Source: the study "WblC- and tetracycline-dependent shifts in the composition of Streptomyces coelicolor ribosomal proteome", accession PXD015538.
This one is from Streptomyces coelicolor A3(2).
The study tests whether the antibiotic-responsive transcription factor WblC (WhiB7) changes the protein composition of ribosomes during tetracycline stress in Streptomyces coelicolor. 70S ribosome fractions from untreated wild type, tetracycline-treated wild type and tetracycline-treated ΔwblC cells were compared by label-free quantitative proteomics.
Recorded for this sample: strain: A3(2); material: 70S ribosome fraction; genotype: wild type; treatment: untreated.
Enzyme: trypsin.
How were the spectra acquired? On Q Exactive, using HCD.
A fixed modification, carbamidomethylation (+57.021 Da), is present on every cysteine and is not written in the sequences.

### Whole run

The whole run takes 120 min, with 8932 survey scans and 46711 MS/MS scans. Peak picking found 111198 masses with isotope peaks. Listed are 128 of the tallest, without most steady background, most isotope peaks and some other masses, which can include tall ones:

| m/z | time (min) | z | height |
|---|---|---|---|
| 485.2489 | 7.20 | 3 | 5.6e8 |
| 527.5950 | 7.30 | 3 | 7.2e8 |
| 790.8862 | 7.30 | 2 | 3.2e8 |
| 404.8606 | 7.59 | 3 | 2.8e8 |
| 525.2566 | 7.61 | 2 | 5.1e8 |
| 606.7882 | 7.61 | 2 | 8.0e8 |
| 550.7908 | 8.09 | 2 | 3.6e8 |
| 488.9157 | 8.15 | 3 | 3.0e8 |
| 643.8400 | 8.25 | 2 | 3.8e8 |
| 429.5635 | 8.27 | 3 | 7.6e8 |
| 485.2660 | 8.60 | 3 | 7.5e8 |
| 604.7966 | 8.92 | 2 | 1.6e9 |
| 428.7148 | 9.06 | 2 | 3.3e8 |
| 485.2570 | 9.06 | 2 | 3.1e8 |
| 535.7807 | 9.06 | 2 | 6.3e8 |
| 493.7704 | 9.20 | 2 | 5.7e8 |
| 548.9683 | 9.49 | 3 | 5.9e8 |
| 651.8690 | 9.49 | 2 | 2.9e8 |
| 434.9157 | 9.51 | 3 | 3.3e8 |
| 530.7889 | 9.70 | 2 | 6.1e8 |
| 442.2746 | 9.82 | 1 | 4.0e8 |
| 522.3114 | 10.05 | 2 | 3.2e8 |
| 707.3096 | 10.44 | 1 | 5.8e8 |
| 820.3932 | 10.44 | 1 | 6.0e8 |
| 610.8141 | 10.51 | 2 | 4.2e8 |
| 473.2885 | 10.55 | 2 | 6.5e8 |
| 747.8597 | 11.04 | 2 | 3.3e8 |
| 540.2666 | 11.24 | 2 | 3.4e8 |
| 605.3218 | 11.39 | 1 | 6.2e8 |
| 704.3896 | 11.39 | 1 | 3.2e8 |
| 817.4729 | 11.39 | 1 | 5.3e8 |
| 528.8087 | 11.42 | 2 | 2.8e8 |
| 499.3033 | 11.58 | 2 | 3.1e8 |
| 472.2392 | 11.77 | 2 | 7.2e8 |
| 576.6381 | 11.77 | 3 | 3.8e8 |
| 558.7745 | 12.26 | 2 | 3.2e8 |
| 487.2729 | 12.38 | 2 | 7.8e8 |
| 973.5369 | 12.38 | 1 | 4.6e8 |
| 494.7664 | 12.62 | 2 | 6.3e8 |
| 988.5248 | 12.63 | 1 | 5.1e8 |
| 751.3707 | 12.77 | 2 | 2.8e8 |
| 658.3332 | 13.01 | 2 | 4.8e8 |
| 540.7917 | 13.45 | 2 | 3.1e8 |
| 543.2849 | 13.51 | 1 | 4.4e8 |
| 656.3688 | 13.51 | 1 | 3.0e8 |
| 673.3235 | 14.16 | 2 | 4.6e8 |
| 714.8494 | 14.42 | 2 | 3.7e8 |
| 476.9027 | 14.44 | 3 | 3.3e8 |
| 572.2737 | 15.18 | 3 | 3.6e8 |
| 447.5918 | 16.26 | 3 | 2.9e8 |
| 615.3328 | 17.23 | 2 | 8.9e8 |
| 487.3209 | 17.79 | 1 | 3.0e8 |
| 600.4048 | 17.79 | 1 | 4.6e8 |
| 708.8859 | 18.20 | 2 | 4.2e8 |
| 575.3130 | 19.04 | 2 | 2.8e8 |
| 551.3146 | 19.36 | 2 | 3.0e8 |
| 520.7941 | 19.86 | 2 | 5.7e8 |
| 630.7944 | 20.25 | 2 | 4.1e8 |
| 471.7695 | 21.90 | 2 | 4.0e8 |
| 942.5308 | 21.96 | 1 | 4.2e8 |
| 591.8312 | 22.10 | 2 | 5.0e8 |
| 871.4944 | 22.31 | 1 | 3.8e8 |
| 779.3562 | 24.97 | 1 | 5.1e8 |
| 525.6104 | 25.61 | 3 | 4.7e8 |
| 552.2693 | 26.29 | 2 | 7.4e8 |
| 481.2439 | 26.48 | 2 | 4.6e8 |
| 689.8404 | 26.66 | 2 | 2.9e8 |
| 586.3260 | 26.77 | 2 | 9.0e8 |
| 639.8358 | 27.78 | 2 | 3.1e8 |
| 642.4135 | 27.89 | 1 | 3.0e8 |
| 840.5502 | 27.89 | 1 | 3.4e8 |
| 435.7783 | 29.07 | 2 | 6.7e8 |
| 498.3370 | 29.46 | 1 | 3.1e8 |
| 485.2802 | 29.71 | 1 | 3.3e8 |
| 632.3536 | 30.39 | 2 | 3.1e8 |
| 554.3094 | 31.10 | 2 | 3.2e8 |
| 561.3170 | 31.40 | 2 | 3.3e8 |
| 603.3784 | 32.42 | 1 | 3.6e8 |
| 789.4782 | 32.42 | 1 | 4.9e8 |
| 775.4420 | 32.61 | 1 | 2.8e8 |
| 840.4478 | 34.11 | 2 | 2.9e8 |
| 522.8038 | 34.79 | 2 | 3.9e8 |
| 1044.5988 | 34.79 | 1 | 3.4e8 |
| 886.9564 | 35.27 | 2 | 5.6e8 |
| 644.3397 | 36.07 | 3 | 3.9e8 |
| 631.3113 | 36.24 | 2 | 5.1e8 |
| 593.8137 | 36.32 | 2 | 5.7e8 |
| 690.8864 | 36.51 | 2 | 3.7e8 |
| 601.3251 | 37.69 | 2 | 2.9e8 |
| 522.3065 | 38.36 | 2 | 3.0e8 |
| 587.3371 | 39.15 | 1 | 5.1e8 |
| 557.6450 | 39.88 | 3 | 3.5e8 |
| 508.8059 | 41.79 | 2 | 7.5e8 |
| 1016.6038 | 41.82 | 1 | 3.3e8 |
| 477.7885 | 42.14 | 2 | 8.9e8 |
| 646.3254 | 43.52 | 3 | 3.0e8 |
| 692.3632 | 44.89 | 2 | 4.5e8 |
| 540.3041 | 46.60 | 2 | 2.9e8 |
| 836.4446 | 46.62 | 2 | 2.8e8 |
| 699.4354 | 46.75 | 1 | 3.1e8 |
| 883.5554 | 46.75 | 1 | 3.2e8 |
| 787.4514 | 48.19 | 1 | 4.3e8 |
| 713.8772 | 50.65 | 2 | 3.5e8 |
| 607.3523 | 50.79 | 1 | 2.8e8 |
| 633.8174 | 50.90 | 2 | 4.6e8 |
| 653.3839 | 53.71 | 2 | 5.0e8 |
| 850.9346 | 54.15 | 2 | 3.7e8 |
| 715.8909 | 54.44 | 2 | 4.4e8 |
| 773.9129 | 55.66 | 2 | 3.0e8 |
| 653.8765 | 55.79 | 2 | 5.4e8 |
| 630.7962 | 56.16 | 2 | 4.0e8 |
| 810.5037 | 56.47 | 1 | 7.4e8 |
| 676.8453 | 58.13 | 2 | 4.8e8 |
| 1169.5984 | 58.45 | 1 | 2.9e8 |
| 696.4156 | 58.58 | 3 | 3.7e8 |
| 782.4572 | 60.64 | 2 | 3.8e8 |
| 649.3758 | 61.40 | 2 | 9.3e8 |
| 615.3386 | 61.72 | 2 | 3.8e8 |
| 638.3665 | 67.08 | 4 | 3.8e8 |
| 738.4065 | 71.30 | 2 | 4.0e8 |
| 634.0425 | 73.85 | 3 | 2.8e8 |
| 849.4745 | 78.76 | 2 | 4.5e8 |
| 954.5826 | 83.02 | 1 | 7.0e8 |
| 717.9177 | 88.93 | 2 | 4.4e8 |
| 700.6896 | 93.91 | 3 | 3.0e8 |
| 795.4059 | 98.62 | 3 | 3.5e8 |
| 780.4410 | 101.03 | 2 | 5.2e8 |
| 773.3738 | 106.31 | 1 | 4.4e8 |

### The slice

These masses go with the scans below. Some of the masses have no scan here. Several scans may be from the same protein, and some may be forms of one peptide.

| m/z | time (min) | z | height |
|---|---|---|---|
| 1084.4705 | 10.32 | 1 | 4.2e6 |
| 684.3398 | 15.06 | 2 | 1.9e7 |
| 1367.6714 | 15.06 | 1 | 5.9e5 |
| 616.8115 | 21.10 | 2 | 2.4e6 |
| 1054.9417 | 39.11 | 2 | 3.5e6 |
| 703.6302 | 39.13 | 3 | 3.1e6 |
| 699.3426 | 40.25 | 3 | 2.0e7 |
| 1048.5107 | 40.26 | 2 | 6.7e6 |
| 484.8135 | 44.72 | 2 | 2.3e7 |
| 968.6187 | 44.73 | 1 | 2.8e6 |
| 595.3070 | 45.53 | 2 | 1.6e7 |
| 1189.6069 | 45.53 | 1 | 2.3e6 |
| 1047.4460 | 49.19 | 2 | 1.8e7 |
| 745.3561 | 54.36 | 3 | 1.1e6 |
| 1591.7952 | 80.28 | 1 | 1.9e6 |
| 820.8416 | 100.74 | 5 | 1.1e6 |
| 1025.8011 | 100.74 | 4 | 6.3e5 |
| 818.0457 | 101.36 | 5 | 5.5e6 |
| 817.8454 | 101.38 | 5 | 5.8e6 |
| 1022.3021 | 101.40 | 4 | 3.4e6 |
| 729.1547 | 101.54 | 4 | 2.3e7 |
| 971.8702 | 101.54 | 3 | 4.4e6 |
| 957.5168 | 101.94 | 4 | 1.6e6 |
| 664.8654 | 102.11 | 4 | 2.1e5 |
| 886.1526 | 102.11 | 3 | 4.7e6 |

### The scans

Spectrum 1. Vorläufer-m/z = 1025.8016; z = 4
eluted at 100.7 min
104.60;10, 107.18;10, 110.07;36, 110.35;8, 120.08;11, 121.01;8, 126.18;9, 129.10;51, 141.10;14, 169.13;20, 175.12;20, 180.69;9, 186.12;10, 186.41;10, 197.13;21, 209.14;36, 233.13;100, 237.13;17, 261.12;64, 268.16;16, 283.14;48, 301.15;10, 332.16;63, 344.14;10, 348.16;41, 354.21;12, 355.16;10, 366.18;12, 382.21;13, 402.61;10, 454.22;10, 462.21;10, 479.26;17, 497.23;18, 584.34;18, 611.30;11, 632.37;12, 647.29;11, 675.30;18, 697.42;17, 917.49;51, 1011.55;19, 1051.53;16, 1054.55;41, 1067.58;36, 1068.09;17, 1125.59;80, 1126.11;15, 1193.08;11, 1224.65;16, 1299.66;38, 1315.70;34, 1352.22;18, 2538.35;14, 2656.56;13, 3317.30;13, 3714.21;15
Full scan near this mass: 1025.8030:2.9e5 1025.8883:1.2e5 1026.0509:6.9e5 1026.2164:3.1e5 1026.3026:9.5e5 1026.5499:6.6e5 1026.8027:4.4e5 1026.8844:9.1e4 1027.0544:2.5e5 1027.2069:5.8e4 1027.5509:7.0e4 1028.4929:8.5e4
Shortlist:
1. M(ox)LAEDVVIDGKVIAPANVDLGDVLIDALVAHGVEEVKTR (90%)
Source protein: DNA-directed RNA polymerase subunit beta' (rpoC, Q8CJT1)
Matched peaks:
mz,ion
233.13,a2
1125.59,y10
261.12,b2
332.16,b3
917.49,y8
283.14,int(PAN)
1054.55,y9
110.07,imm(H)
1315.70,y25 2+
197.13,b2-CH4SO
175.12,y1
675.30,b6
497.23,int(PANVD)
1224.65,y11
268.16,b3-CH4SO
382.21,int(PANV)
632.37,y5
186.12,int(GK)
344.14,int(EDV)
301.15,int(DGK)

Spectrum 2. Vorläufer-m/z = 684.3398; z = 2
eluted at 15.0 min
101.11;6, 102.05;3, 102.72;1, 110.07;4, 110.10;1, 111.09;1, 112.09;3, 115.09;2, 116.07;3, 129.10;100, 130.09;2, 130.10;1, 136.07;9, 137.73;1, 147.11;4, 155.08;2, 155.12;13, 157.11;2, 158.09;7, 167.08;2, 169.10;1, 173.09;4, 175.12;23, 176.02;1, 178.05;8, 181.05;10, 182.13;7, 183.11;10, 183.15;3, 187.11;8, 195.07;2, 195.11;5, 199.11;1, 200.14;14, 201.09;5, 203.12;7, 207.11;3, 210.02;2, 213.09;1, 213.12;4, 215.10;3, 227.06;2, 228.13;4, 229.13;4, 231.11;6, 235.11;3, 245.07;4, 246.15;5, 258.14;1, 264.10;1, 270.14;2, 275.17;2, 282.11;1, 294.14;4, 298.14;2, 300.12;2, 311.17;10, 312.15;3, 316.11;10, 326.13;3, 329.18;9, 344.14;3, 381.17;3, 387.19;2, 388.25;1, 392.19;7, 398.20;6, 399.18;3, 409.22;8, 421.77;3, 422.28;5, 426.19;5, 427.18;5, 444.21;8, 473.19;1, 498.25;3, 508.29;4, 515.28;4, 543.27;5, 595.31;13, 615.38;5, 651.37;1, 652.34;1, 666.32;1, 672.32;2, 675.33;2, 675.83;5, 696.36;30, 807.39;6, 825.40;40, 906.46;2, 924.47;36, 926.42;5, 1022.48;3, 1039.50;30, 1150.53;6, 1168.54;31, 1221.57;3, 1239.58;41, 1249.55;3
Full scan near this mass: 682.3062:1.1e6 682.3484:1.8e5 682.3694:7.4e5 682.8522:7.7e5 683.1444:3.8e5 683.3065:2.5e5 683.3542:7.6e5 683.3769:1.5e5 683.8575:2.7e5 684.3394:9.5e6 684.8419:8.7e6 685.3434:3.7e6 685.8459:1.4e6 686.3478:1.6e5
Shortlist:
1. KAEDVETSVYAR (99%)
Source protein: DNA-directed RNA polymerase subunit beta' (rpoC, Q8CJT1)
Matched peaks:
mz,ion
1239.58,y11
825.40,y7
924.47,y8
1168.54,y10
696.36,y6
1039.50,y9
175.12,y1
200.14,b2
595.31,y5
311.17,b3-H2O
183.11,b2-NH3
316.11,int(AED)
329.18,b3
136.07,imm(Y)
444.21,b4
409.22,y3
187.11,int(SV)
392.19,y3-NH3
182.13,b2-H2O
158.09,y1-NH3
101.11,a1
807.39,y7-H2O
1150.53,y10-H2O
675.83,prec-NH3 2+
246.15,y2
427.18,b4-NH3
543.27,b5
201.09,int(AE)
426.19,b4-H2O
508.29,y4
515.28,a5
245.07,int(ED)
173.09,int(AE-CO)
229.13,y2-NH3
312.15,b3-NH3
112.09,imm(R-NH3)
102.05,imm(E)
1022.48,y9-NH3
344.14,int(EDV)
235.11,int(YA)
215.10,int(DV)
326.13,int(EDV-H2O)
207.11,int(YA-CO)
1221.57,y11-H2O
906.46,y8-H2O
675.33,prec-H2O 2+
672.32,b6
157.11,y1-H2O
387.19,b7 2+
227.06,int(ED-H2O)
473.19,int(EDVE)
169.10,int(SV-H2O)

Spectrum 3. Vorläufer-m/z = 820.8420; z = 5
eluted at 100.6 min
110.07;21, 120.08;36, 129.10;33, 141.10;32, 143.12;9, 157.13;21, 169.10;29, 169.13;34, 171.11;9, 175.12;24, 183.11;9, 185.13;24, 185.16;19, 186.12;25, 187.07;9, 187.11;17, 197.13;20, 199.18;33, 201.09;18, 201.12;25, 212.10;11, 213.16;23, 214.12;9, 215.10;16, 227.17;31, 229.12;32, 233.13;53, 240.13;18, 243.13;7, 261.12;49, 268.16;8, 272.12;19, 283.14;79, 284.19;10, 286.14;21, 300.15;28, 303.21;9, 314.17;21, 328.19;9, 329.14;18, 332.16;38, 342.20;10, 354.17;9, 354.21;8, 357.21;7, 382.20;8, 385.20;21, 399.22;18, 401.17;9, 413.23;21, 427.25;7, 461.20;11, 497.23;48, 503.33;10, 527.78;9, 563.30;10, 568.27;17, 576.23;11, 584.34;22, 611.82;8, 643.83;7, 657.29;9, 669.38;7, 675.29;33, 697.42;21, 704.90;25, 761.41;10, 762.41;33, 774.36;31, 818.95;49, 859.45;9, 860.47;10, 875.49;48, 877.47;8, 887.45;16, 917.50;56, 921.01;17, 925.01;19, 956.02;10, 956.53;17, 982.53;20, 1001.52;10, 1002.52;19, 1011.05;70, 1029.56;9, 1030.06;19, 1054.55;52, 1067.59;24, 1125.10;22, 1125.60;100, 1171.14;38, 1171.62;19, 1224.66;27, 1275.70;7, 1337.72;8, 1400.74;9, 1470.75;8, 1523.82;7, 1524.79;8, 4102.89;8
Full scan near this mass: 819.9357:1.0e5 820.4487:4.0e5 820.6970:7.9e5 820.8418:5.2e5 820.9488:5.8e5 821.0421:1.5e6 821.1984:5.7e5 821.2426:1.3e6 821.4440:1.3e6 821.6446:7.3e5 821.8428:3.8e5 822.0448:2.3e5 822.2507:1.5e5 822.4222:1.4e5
Same neutral mass as scan 1, in a different charge state and at about the same time. The peaks in common include that scan's b2, b3, b6, y1, y8, y9, y10 and y11.
Shortlist:
1. M(ox)LAEDVVIDGKVIAPANVDLGDVLIDALVAHGVEEVKTR (98%)
Source protein: DNA-directed RNA polymerase subunit beta' (rpoC, Q8CJT1)
Matched peaks:
mz,ion
1125.60,y10
283.14,int(PAN)
1011.05,y19 2+
917.50,y8
233.13,a2
1054.55,y9
818.95,y15 2+
261.12,b2
497.23,int(PANVD)
875.49,y16 2+
332.16,b3
675.29,b6
762.41,y14 2+
199.18,int(LI-CO)
141.10,int(AP-CO)
229.12,int(ID)
227.17,int(LI)
774.36,b7
169.10,int(AP)
300.15,int(IDA)
1224.66,y11
201.12,int(ID-CO)
704.90,y13 2+
186.12,int(GK)
185.13,int(LA)
1067.59,y20 2+
175.12,y1
213.16,int(VI)
1125.10,y21 2+
157.13,int(LA-CO)
110.07,imm(H)
286.14,int(IDG)
314.17,int(LAE)
413.23,int(LIDA)
385.20,int(VIDG)
982.53,y18 2+
197.13,b2-CH4SO
185.16,int(VI-CO)
272.12,int(GDV)
925.01,y17 2+
240.13,int(APA)
329.14,int(NVD)
399.22,int(DALV)
201.09,int(AE)
187.11,int(DV-CO)
215.10,int(DV)
887.45,b8
576.23,b5
461.20,b4
503.33,y4
761.41,y6
284.19,int(VIA)
342.20,int(LID)
860.47,y7
563.30,y10 2+
171.11,int(LG)
527.78,y9 2+
328.19,int(VID)
401.17,int(DLGD)
657.29,b6-H2O
354.17,int(APAN)
214.12,int(NV)
859.45,a8
143.12,int(LG-CO)
187.07,int(DA)
382.20,int(PANV)
877.47,y25 3+
268.16,b3-CH4SO
643.83,b12 2+
427.25,int(DVVI)
669.38,y12 2+
357.21,int(EVK)
1523.82,y14

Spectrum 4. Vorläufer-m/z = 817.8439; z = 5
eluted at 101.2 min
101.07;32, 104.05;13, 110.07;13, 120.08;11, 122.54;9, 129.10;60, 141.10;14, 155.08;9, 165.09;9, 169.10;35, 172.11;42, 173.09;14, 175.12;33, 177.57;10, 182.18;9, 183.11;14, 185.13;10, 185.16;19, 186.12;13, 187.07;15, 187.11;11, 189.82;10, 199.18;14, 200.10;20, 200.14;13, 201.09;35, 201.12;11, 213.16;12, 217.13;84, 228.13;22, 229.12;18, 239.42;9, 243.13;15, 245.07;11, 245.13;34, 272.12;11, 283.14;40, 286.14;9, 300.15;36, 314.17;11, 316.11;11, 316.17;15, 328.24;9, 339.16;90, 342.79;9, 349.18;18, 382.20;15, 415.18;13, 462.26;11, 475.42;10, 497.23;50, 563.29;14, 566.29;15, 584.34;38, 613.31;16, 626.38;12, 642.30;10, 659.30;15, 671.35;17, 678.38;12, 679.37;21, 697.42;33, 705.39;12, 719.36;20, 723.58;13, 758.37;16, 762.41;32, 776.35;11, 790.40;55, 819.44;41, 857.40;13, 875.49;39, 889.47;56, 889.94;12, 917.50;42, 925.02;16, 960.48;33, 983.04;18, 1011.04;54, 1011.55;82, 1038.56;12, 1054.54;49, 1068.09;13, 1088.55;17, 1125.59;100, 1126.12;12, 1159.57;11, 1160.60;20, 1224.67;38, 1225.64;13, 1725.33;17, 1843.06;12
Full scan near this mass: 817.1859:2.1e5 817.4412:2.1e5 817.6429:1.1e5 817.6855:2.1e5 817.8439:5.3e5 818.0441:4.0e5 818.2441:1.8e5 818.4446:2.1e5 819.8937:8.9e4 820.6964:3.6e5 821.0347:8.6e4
Shortlist:
1. MLAEDVVIDGKVIAPANVDLGDVLIDALVAHGVEEVKTR via the M+1 peak (85%)
Source protein: DNA-directed RNA polymerase subunit beta' (rpoC, Q8CJT1)
Matched peaks:
mz,ion
1125.59,y10
217.13,a2
1011.55,y19 2+ iso1
1011.04,y19 2+
497.23,int(PANVD)
1054.54,y9
917.50,y8
283.14,int(PAN)
875.49,y16 2+
1224.67,y11
300.15,int(IDA)
245.13,b2
175.12,y1
762.41,y14 2+
925.02,y17 2+
758.37,b7
659.30,b6
316.17,b3
382.20,int(PANV)
563.29,y10 2+
104.05,imm(M)
110.07,imm(H)
272.12,int(GDV)
314.17,int(LAE)
316.11,int(AED)
286.14,int(IDG)

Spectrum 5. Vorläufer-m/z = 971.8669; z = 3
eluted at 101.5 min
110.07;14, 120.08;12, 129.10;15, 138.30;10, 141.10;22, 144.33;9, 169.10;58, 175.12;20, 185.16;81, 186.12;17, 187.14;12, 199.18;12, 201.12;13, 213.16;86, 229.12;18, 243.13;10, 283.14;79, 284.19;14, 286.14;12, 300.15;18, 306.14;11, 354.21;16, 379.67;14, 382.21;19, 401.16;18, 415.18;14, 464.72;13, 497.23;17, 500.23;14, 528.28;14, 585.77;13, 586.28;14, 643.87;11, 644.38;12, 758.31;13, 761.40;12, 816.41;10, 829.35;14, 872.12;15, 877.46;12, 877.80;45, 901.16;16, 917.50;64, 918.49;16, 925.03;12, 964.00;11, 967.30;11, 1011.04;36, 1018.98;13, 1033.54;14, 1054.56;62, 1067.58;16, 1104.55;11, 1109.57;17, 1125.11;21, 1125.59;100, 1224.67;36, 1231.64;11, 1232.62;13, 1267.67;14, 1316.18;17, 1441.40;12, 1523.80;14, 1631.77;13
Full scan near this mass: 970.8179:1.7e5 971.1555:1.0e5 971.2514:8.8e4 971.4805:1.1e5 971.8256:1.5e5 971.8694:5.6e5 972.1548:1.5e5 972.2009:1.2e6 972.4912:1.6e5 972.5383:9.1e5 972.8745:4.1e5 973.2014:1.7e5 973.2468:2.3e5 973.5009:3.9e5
Compared with scan 3, the neutral mass is about 1186.59 Da lighter. Recurring here: that scan's y9, y10, y11, y14, y17 2+, y19 2+, y20 2+ and y21 2+.
Shortlist:
1. VIAPANVDLGDVLIDALVAHGVEEVKTR (90%)
Source protein: DNA-directed RNA polymerase subunit beta' (rpoC, Q8CJT1)
Matched peaks:
mz,ion
1125.59,y10
213.16,b2
185.16,a2
283.14,int(PAN)
917.50,y8
1054.56,y9
169.10,int(AP)
1224.67,y11
1011.04,y19 2+
141.10,int(AP-CO)
1125.11,y21 2+
175.12,y1
382.21,int(PANV)
300.15,int(IDA)
401.16,int(DLGD)
229.12,int(DL)
497.23,int(PANVD)
1067.58,y20 2+
415.18,int(GVEE)
284.19,b3
110.07,imm(H)
1523.80,y14
201.12,int(DL-CO)
286.14,int(DLG)
925.03,y17 2+
761.40,y6
1231.64,y23 2+

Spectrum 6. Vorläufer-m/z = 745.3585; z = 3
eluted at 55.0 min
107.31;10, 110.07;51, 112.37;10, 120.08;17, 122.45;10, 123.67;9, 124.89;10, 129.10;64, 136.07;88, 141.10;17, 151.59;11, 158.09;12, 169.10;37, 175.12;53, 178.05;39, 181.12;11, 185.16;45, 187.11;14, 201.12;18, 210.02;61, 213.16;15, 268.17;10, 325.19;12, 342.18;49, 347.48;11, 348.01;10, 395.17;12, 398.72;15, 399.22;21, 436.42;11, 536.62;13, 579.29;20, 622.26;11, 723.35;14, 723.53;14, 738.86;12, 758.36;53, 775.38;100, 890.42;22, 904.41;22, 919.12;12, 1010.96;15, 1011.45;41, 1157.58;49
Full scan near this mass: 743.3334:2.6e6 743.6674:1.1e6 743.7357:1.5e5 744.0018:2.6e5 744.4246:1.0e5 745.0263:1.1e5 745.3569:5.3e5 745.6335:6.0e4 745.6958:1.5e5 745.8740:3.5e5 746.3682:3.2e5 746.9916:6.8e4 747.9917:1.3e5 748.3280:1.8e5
Shortlist:
1. LVDVSQDVIIREEDCGTER via the M+1 peak (30%)
2. LVDVSQ(deam)DVIIREEDCGTER (20%)
The 1 Da shift has two readings: isotope or deamidation.
Source protein: DNA-directed RNA polymerase subunit beta' (rpoC, Q8CJT1), if the peptide is right
Matched peaks for the first candidate:
mz,ion
175.12,y1
185.16,a2
1010.96,y17 2+
213.16,b2
738.86,y12 2+
158.09,y1-NH3
622.26,y5

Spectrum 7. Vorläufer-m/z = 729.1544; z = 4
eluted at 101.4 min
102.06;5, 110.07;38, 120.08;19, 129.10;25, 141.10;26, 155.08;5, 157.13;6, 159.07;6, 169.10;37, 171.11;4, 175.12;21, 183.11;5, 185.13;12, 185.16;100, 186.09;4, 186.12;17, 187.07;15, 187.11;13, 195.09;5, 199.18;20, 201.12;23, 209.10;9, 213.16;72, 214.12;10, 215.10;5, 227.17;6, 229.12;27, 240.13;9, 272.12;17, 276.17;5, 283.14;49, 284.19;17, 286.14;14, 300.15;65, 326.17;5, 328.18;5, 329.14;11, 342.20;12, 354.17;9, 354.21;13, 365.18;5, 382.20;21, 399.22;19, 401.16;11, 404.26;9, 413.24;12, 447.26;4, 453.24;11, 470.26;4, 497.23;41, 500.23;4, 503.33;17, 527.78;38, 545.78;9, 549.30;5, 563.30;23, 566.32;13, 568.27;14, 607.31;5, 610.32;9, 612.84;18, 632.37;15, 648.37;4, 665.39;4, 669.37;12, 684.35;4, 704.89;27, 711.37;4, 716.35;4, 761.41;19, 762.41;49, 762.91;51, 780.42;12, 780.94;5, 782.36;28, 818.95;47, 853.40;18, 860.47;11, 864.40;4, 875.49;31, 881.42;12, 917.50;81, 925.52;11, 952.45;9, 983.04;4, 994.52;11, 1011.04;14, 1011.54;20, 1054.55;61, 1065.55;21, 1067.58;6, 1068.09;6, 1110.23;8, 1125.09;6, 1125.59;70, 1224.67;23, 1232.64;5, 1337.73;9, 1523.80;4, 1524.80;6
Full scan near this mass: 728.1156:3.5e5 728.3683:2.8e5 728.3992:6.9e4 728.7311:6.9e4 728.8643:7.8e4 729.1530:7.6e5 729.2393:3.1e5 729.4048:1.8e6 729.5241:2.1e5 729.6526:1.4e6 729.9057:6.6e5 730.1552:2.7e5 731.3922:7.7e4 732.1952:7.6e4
Same neutral mass as scan 5, at another charge and at about the same time. Recurring here: scan 5's y8, y9, y10, y11, y14, y19 2+, y20 2+ and y21 2+.
Shortlist:
1. VIAPANVDLGDVLIDALVAHGVEEVKTR (99%)
Source protein: DNA-directed RNA polymerase subunit beta' (rpoC, Q8CJT1)
Matched peaks:
mz,ion
185.16,a2
917.50,y8
213.16,b2
1125.59,y10
300.15,int(IDA)
1054.55,y9
762.91,y14 2+ iso1
283.14,int(PAN)
762.41,y14 2+
818.95,y15 2+
497.23,int(PANVD)
527.78,y9 2+
110.07,imm(H)
169.10,int(AP)
875.49,y16 2+
229.12,int(DL)
704.89,y13 2+
141.10,int(AP-CO)
563.30,y10 2+
201.12,int(DL-CO)
1224.67,y11
175.12,y1
1065.55,b11
382.20,int(PANV)
1011.54,y19 2+ iso1
199.18,int(LI-CO)
761.41,y6
399.22,int(DALV)
612.84,y11 2+
503.33,y4
186.12,int(NV-CO)
272.12,int(GDV)
284.19,b3
187.07,int(DA)
632.37,y5
1011.04,y19 2+
286.14,int(DLG)
566.32,b6
187.11,int(VD-CO)
342.20,int(LID)
669.37,y12 2+
185.13,int(IA)
413.24,int(LIDA)
780.42,b8
329.14,int(NVD)
860.47,y7
401.16,int(DLGD)
214.12,int(NV)
209.10,int(AH)
404.26,y3
610.32,int(PANVDL)
354.17,int(APAN)
1337.73,y12
240.13,int(APA)
1067.58,y20 2+
157.13,int(IA-CO)
1524.80,y14 iso1
1068.09,b22-H2O 2+
159.07,int(DA-CO)
1125.09,y21 2+
227.17,int(LI)
276.17,y2
195.09,int(HG)
102.06,imm(E)
215.10,int(VD)
549.30,b6-NH3
328.18,int(VDL)
186.09,int(AN)
171.11,int(LG)
1523.80,y14
665.39,b7
648.37,b7-NH3
470.26,y13 3+

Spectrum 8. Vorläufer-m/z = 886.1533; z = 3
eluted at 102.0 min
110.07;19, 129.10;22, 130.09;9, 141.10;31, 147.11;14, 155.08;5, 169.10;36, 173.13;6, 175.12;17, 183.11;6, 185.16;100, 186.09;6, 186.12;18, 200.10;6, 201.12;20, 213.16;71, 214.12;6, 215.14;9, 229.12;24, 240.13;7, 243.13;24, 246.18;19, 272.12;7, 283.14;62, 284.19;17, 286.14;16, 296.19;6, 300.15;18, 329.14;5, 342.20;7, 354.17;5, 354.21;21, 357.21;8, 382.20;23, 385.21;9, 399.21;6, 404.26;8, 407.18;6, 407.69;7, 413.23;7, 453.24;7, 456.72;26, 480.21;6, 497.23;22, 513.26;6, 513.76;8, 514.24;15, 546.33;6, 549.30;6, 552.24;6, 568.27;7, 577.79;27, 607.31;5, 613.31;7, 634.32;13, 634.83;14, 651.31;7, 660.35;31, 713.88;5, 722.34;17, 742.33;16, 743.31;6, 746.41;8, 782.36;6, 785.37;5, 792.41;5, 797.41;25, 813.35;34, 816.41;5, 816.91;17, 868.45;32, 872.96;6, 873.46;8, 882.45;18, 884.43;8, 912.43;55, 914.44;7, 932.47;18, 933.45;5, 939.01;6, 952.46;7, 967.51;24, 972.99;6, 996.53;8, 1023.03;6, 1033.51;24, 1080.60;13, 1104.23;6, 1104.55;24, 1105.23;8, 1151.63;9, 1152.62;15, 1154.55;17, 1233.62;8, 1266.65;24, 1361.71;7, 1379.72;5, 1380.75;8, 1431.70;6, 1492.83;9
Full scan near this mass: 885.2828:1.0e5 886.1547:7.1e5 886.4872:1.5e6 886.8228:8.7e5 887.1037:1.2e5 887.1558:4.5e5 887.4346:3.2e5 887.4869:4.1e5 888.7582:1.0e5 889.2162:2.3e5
Against scan 5, the neutral mass is about 257.14 Da lighter. Shared peaks include scan 5's b2 and b3. Moved by the same mass: that scan's y8 to 660.35 (y6 here), y9 to 797.41 (y7 here), y10 to 868.45 (y8 here), y11 to 967.51 (y9 here), y14 to 1266.65 (y12 here).
Shortlist:
1. VIAPANVDLGDVLIDALVAHGVEEVK (99%)
Source protein: DNA-directed RNA polymerase subunit beta' (rpoC, Q8CJT1)
Matched peaks:
mz,ion
185.16,a2
213.16,b2
283.14,int(PAN)
868.45,y8
660.35,y6
797.41,y7
967.51,y9
1266.65,y12
382.20,int(PANV)
129.10,y1-H2O
497.23,int(PANVD)
246.18,y2
110.07,imm(H)
300.15,int(IDA)
284.19,b3
286.14,int(DLG)
147.11,y1
1080.60,y10
385.21,int(VDLG)
130.09,y1-NH3
1151.63,y11
1492.83,y14
873.46,y17-H2O 2+
996.53,y19 2+
357.21,y3-H2O
342.20,int(LID)
413.23,int(LIDA)
272.12,int(GDV)
240.13,int(APA)
1361.71,y13-H2O
549.30,b6-NH3
939.01,y18 2+
399.21,y7 2+
329.14,int(NVD)

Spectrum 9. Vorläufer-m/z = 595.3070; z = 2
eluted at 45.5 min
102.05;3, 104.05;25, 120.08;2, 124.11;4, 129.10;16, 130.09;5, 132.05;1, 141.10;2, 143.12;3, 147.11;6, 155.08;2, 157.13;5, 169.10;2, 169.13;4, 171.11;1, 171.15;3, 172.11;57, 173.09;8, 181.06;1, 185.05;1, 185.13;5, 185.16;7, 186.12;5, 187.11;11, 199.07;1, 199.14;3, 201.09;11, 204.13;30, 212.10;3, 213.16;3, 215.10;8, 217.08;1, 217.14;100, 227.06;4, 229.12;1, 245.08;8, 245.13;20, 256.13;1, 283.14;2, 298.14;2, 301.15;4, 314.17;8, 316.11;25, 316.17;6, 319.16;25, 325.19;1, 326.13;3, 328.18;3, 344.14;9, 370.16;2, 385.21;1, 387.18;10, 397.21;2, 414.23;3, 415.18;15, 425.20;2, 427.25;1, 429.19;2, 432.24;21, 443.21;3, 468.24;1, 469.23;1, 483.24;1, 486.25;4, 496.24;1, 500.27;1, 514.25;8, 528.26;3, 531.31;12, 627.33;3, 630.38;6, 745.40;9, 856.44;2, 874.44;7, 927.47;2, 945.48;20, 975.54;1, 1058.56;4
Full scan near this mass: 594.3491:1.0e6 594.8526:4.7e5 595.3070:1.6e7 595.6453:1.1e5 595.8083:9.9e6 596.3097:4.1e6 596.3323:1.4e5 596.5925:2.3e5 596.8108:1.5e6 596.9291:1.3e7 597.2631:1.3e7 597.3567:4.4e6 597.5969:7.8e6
Shortlist:
1. MLAEDVVIDGK (99%)
Source protein: DNA-directed RNA polymerase subunit beta' (rpoC, Q8CJT1)
Matched peaks:
mz,ion
217.14,a2
204.13,y2
104.05,imm(M)
316.11,int(AED)
319.16,y3
432.24,y4
245.13,b2
945.48,y9
129.10,y1-H2O
415.18,int(AEDV)
531.31,y5
201.09,int(AE)
187.11,y2-NH3
344.14,int(EDV)
745.40,y7
314.17,int(LAE)
215.10,int(DV)
173.09,int(AE-CO)
245.08,int(ED)
874.44,y8
185.16,int(VI-CO)
316.17,b3
630.38,y6
147.11,y1
130.09,y1-NH3
186.12,y2-H2O
185.13,int(LA)
157.13,int(LA-CO)
301.15,y3-H2O
227.06,int(ED-H2O)
1058.56,y10
213.16,int(VI)
102.05,imm(E)
199.14,int(VV)
414.23,y4-H2O
443.21,int(EDVV)
326.13,int(EDV-H2O)
328.18,int(VID)
171.15,int(VV-CO)
429.19,int(LAED)
927.47,y9-H2O
856.44,y8-H2O
427.25,int(DVVI)
385.21,int(VIDG)
229.12,int(ID)
217.08,int(ED-CO)

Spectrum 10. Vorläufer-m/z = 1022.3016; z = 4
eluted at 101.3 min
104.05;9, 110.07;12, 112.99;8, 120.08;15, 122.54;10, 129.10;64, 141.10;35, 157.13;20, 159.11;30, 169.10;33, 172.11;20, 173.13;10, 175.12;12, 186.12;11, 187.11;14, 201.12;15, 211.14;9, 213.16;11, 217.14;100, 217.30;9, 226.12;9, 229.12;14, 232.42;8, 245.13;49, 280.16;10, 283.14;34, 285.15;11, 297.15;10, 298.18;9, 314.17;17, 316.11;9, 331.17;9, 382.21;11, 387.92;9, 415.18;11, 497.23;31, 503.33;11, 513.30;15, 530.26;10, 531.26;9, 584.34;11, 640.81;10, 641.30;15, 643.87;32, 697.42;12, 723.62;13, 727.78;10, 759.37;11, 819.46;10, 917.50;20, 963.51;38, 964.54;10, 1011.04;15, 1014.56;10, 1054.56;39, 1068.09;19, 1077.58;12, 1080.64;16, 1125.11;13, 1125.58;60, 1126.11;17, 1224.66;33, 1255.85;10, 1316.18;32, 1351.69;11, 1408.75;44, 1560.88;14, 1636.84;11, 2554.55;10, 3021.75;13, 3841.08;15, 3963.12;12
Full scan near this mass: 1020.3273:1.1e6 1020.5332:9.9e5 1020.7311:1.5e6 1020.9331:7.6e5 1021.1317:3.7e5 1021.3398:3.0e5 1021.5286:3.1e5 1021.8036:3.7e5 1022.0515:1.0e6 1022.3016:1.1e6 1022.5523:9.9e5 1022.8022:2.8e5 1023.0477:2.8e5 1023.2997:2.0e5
Shortlist:
1. MLAEDVVIDGKVIAPANVDLGDVLIDALVAHGVEEVKTR via the M+2 peak (40%)
2. MLAEDVVIDGKVIAPAN(deam)VDLGDVLIDALVAHGVEEVKTR via the M+1 peak (20%)
The 1 Da shift has two readings: isotope or deamidation.
Source protein: DNA-directed RNA polymerase subunit beta' (rpoC, Q8CJT1), if the peptide is right
Matched peaks for the first candidate:
mz,ion
217.14,a2
1125.58,y10
245.13,b2
1408.75,y13
1054.56,y9
283.14,int(PAN)
1224.66,y11
497.23,int(PANVD)
917.50,y8
314.17,int(LAE)
1011.04,y19 2+
641.30,b6-H2O
1125.11,y21 2+
110.07,imm(H)
175.12,y1
415.18,int(AEDV)
285.15,int(ANV)
503.33,y4
382.21,int(PANV)
1014.56,y29 3+
316.11,int(AED)
104.05,imm(M)

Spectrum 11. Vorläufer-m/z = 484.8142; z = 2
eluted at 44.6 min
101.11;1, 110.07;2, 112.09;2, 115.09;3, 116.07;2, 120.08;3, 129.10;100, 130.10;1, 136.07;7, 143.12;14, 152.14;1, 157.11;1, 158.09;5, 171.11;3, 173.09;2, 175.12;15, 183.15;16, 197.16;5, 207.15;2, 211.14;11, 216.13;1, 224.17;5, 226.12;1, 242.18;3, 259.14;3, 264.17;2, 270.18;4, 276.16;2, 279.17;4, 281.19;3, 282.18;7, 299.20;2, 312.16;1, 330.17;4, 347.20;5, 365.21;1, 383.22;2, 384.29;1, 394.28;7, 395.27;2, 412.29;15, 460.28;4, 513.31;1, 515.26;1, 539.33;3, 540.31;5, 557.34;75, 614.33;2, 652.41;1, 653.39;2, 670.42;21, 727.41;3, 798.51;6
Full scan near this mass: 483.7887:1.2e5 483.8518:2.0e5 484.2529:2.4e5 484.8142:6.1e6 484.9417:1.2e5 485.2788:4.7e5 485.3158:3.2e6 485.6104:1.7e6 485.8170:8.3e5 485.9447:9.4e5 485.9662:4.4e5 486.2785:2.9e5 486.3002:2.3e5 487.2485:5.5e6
Shortlist:
1. GLKLPIATR (99%)
Source protein: DNA-directed RNA polymerase subunit beta' (rpoC, Q8CJT1)
Matched peaks:
mz,ion
557.34,y5
670.42,y6
183.15,int(LP-CO)
175.12,y1
412.29,b4
143.12,a2
211.14,int(LP)
394.28,b4-H2O
282.18,b3-NH3
798.51,y7
158.09,y1-NH3
540.31,y5-NH3
347.20,y3
330.17,y3-NH3
279.17,y5 2+
460.28,y4
281.19,b3-H2O
242.18,int(LK)
259.14,y2-NH3
171.11,b2
539.33,y5-H2O
299.20,b3
383.22,int(PIAT)
276.16,y2
173.09,int(AT)
112.09,imm(R-NH3)
653.39,y6-NH3
101.11,imm(K)
384.29,a4
157.11,y1-H2O
652.41,y6-H2O

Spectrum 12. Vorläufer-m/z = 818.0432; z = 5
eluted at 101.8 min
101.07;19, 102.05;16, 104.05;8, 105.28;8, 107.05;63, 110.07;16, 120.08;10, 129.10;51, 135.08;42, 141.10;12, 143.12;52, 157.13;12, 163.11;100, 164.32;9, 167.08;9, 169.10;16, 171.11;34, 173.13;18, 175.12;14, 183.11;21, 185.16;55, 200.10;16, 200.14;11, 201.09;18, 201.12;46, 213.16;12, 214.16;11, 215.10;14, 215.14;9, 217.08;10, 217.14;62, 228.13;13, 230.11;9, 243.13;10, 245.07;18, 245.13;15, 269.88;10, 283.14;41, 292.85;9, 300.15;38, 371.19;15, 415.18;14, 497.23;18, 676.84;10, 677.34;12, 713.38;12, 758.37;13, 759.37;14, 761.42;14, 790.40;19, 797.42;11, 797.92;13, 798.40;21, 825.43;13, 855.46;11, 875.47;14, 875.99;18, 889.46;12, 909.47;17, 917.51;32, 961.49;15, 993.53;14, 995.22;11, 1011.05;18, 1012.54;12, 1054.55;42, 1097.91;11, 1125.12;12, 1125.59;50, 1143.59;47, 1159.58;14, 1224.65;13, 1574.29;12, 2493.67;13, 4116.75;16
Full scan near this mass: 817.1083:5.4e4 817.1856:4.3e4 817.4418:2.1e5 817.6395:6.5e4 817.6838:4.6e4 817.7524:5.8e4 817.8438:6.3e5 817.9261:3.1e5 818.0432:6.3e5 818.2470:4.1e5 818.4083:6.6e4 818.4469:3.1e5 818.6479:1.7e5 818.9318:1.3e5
Shortlist:
1. MLAEDVVIDGKVIAPANVDLGDVLIDALVAHGVEEVKTR via the M+2 peak (85%)
Source protein: DNA-directed RNA polymerase subunit beta' (rpoC, Q8CJT1)
Matched peaks:
mz,ion
217.14,a2
1125.59,y10
1054.55,y9
283.14,int(PAN)
300.15,int(IDA)
917.51,y8
1011.05,y19 2+
497.23,int(PANVD)
909.47,b18-H2O 2+
110.07,imm(H)
102.05,imm(E)
245.13,b2
415.18,int(AEDV)
761.42,y6
175.12,y1
759.37,b7 iso1
1159.58,b23-NH3 2+
875.47,y16 2+
1224.65,y11
758.37,b7
1125.12,y21 2+
104.05,imm(M)

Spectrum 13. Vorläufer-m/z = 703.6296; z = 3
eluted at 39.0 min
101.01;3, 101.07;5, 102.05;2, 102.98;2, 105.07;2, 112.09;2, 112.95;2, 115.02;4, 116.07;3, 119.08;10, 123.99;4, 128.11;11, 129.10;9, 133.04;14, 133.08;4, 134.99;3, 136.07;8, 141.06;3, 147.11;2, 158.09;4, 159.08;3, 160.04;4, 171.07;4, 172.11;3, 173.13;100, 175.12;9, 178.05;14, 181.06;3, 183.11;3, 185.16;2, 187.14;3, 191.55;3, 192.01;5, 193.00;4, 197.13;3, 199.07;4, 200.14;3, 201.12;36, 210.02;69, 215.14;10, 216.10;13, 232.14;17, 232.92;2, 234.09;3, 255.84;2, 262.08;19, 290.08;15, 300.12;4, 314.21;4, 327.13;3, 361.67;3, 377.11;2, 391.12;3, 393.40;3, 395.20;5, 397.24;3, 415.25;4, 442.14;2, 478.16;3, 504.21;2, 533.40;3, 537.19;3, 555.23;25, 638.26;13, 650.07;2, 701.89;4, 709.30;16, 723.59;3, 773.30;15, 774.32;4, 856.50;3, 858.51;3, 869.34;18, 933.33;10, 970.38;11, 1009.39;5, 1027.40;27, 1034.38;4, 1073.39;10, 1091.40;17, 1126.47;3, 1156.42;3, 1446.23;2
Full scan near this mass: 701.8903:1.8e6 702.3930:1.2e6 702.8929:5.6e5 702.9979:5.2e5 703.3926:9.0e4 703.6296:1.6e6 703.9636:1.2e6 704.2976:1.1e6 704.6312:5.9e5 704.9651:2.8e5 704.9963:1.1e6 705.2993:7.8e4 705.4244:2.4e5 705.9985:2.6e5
Shortlist:
1. SILTCESQVGTCAM(ox)CYGR (99%)
Source protein: DNA-directed RNA polymerase subunit beta' (rpoC, Q8CJT1)
Matched peaks:
mz,ion
173.13,a2
201.12,b2
1027.40,y9-CH4SO
555.23,y4
869.34,y7-CH4SO
1091.40,y9
232.14,y2
709.30,y6-CH4SO
773.30,y6
133.04,imm(C(cam))
638.26,y5-CH4SO
970.38,y8-CH4SO
933.33,y7
1073.39,y9-H2O
175.12,y1
136.07,imm(Y)
395.20,y3
101.07,imm(Q)
158.09,y1-NH3
415.25,b4
314.21,b3
1034.38,y8
478.16,int(TCES)
537.19,y9-H2O 2+
1126.47,y10-CH4SO
183.11,b2-H2O
391.12,int(TCE)
397.24,b4-H2O
112.09,imm(R-NH3)
102.05,imm(E)
377.11,int(CES)

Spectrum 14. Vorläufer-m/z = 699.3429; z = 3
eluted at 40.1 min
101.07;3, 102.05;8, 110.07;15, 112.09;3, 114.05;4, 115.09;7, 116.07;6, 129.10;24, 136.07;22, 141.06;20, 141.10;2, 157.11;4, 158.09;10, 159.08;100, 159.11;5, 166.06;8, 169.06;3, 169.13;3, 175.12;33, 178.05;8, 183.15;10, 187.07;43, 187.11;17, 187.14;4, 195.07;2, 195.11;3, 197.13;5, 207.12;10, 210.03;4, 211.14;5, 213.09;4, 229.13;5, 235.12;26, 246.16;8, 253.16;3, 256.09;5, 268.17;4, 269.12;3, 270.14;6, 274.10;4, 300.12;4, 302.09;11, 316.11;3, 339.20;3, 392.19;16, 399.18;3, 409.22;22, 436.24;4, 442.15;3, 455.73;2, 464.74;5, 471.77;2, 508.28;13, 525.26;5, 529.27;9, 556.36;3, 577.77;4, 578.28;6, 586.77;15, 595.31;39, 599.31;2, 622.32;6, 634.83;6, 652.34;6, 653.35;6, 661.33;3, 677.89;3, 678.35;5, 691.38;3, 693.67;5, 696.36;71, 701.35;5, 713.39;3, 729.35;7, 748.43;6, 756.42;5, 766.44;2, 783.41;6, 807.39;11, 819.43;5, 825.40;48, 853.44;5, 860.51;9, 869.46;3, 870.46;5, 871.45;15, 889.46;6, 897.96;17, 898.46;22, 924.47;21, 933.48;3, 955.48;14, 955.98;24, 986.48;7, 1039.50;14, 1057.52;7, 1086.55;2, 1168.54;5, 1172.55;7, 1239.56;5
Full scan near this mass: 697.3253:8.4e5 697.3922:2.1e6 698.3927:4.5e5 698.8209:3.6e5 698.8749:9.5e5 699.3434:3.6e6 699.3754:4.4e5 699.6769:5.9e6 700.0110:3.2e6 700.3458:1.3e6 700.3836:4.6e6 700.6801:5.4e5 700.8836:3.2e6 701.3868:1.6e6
Compared with scan 2, the neutral mass is about 728.34 Da heavier. Recurring here: scan 2's y3, y4, y5, y6, y7, y8, y9 and y10. Moved by the same mass: that scan's b3 to 1057.52 (b10 here), b4 to 1172.55 (b11 here).
Shortlist:
1. DADGTLRKAEDVETSVYAR (99%)
Source protein: DNA-directed RNA polymerase subunit beta' (rpoC, Q8CJT1)
Matched peaks:
mz,ion
159.08,a2
696.36,y6
825.40,y7
187.07,b2
595.31,y5
175.12,y1
955.98,y17 2+ iso1
409.22,y3
898.46,y16 2+ iso1
136.07,imm(Y)
924.47,y8
897.96,y16 2+
187.11,int(SV)
392.19,y3-NH3
586.77,b11 2+
955.48,y17 2+
1039.50,y9
508.28,y4
807.39,y7-H2O
302.09,b3
158.09,y1-NH3
529.27,b10 2+
246.16,y2
102.05,imm(E)
1057.52,b10
729.35,b7
1172.55,b11
578.28,b11-H2O 2+ iso1
229.13,y2-NH3
1168.54,y10
159.11,int(SV-CO)
678.35,y6-H2O
693.67,prec-NH3 3+
464.74,b9 2+
701.35,a7
274.10,a3
577.77,b11-H2O 2+
157.11,y1-H2O
316.11,int(AED)
112.09,imm(R-NH3)
169.06,b2-H2O
442.15,b5-H2O
869.46,y15 2+
455.73,b9-H2O 2+

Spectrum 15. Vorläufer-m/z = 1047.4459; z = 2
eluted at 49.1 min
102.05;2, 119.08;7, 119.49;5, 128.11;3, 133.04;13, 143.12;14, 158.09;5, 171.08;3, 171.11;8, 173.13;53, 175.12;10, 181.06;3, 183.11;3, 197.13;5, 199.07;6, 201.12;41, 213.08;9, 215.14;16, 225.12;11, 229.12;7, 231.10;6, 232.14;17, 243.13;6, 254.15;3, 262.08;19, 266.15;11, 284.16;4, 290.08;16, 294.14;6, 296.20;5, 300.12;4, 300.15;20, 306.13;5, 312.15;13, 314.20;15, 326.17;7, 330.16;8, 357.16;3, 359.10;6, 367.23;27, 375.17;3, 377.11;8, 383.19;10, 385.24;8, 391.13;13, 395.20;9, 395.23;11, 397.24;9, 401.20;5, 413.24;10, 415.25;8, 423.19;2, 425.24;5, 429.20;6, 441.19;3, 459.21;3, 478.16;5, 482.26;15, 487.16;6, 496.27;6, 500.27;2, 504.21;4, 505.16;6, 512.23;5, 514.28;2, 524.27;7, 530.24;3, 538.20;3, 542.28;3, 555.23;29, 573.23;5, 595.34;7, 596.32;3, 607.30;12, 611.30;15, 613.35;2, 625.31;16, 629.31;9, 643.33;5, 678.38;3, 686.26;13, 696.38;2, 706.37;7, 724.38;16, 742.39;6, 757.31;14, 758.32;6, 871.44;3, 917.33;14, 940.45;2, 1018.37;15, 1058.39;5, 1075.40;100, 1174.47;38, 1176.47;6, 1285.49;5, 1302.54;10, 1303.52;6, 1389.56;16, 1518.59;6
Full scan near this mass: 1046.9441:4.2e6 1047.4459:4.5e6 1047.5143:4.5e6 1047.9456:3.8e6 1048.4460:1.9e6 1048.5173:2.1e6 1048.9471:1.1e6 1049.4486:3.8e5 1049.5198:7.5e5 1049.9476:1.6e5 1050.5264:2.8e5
Shortlist:
1. SILTCESQVGTCAMCYGR via the M+1 peak (99%)
Source protein: DNA-directed RNA polymerase subunit beta' (rpoC, Q8CJT1)
Matched peaks:
mz,ion
1075.40,y9
173.13,a2
201.12,b2
1174.47,y10
555.23,y4
262.08,int(TC)
232.14,y2
1389.56,y12
290.08,int(CE)
215.14,int(LT)
314.20,b3
1018.37,y8
757.31,y6
917.33,y7
686.26,y5
391.13,int(TCE)
133.04,imm(C(cam))
1302.54,y11
175.12,y1
397.24,b4-H2O
395.20,y3
415.25,b4
377.11,int(CES)
1518.59,y13
359.10,int(CES-H2O)
505.16,int(CESQ)
296.20,b3-H2O
1285.49,y11-NH3
1058.39,y9-NH3
197.13,int(LT-H2O)
158.09,y1-NH3
478.16,int(TCES)
357.16,int(LTC-H2O)
375.17,int(LTC)
183.11,b2-H2O
538.20,y9 2+
102.05,imm(E)

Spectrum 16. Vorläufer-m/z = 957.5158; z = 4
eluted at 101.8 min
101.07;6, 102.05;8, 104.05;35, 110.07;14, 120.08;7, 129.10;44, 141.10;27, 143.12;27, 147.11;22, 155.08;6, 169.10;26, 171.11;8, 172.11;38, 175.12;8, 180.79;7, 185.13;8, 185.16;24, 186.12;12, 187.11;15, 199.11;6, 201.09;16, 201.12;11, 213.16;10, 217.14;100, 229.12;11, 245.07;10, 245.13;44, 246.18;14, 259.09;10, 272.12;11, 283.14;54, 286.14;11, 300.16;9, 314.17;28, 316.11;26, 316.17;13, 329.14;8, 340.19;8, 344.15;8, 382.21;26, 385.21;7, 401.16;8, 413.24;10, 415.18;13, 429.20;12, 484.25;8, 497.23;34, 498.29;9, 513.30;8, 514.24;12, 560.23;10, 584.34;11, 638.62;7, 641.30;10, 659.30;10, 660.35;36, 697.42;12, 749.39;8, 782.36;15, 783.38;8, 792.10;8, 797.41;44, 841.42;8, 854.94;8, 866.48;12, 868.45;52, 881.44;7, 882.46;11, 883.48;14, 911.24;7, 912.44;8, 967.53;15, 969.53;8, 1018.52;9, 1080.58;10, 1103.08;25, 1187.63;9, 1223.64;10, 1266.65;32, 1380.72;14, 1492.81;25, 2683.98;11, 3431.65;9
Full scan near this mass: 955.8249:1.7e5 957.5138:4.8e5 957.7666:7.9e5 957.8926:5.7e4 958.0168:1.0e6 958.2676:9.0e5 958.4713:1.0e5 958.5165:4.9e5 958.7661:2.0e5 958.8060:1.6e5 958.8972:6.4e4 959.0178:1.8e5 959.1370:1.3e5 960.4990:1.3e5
Against scan 8, this peptide measures about 1170.60 Da heavier. The peaks in common include scan 8's y2, y6, y7, y8, y9, y10, y12 and y14.
Shortlist:
1. MLAEDVVIDGKVIAPANVDLGDVLIDALVAHGVEEVK (90%)
Source protein: DNA-directed RNA polymerase subunit beta' (rpoC, Q8CJT1)
Matched peaks:
mz,ion
217.14,a2
283.14,int(PAN)
868.45,y8
797.41,y7
245.13,b2
129.10,y1-H2O
660.35,y6
104.05,imm(M)
497.23,int(PANVD)
1266.65,y12
314.17,int(LAE)
382.21,int(PANV)
316.11,int(AED)
1103.08,y21 2+
1492.81,y14
147.11,y1
967.53,y9
110.07,imm(H)
246.18,y2
316.17,b3
415.18,int(AEDV)
429.20,int(LAED)
272.12,int(GDV)
882.46,y17 2+
286.14,int(IDG)
560.23,b5
659.30,b6
641.30,b6-H2O
1080.58,y10
300.16,int(IDA)
498.29,y14 3+
329.14,int(NVD)
401.16,int(DLGD)
102.05,imm(E)
484.25,y9 2+
385.21,int(VIDG)

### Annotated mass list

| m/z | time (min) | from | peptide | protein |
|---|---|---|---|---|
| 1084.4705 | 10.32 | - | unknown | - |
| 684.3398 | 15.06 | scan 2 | KAEDVETSVYAR | rpoC |
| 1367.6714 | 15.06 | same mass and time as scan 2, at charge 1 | KAEDVETSVYAR | rpoC |
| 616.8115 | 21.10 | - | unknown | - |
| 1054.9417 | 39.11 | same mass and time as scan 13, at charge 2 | SILTCESQVGTCAM(ox)CYGR | rpoC |
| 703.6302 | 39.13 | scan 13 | SILTCESQVGTCAM(ox)CYGR | rpoC |
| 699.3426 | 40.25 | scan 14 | DADGTLRKAEDVETSVYAR | rpoC |
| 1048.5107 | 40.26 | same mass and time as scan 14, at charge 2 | DADGTLRKAEDVETSVYAR | rpoC |
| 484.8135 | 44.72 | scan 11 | GLKLPIATR | rpoC |
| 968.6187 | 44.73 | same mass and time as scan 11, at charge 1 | GLKLPIATR | rpoC |
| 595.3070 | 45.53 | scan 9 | MLAEDVVIDGK | rpoC |
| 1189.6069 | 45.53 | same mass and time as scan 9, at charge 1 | MLAEDVVIDGK | rpoC |
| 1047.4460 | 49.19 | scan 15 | SILTCESQVGTCAMCYGR via the M+1 peak | rpoC |
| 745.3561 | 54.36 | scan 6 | LVDVSQDVIIREEDCGTER via the M+1 peak (only a guess) | rpoC, if the peptide is right |
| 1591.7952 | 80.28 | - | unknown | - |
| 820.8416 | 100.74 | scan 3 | M(ox)LAEDVVIDGKVIAPANVDLGDVLIDALVAHGVEEVKTR | rpoC |
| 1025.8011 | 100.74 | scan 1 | M(ox)LAEDVVIDGKVIAPANVDLGDVLIDALVAHGVEEVKTR | rpoC |
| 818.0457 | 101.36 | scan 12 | MLAEDVVIDGKVIAPANVDLGDVLIDALVAHGVEEVKTR via the M+2 peak | rpoC |
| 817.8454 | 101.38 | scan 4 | MLAEDVVIDGKVIAPANVDLGDVLIDALVAHGVEEVKTR via the M+1 peak | rpoC |
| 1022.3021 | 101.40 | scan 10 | MLAEDVVIDGKVIAPANVDLGDVLIDALVAHGVEEVKTR via the M+2 peak (only a guess) | rpoC, if the peptide is right |
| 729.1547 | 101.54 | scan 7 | VIAPANVDLGDVLIDALVAHGVEEVKTR | rpoC |
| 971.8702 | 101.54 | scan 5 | VIAPANVDLGDVLIDALVAHGVEEVKTR | rpoC |
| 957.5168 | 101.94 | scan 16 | MLAEDVVIDGKVIAPANVDLGDVLIDALVAHGVEEVK | rpoC |
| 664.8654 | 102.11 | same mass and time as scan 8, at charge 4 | VIAPANVDLGDVLIDALVAHGVEEVK | rpoC |
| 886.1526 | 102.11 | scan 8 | VIAPANVDLGDVLIDALVAHGVEEVK | rpoC |

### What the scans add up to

- Scans 1, 2, 3, 4, 5, 7, 8, 9, 11, 12, 13, 14, 15 and 16: 9 peptides of DNA-directed RNA polymerase subunit beta' (rpoC, Q8CJT1). These scans cover residues 891-975 of its 1299 residues. Scans 6 and 10 may belong here too.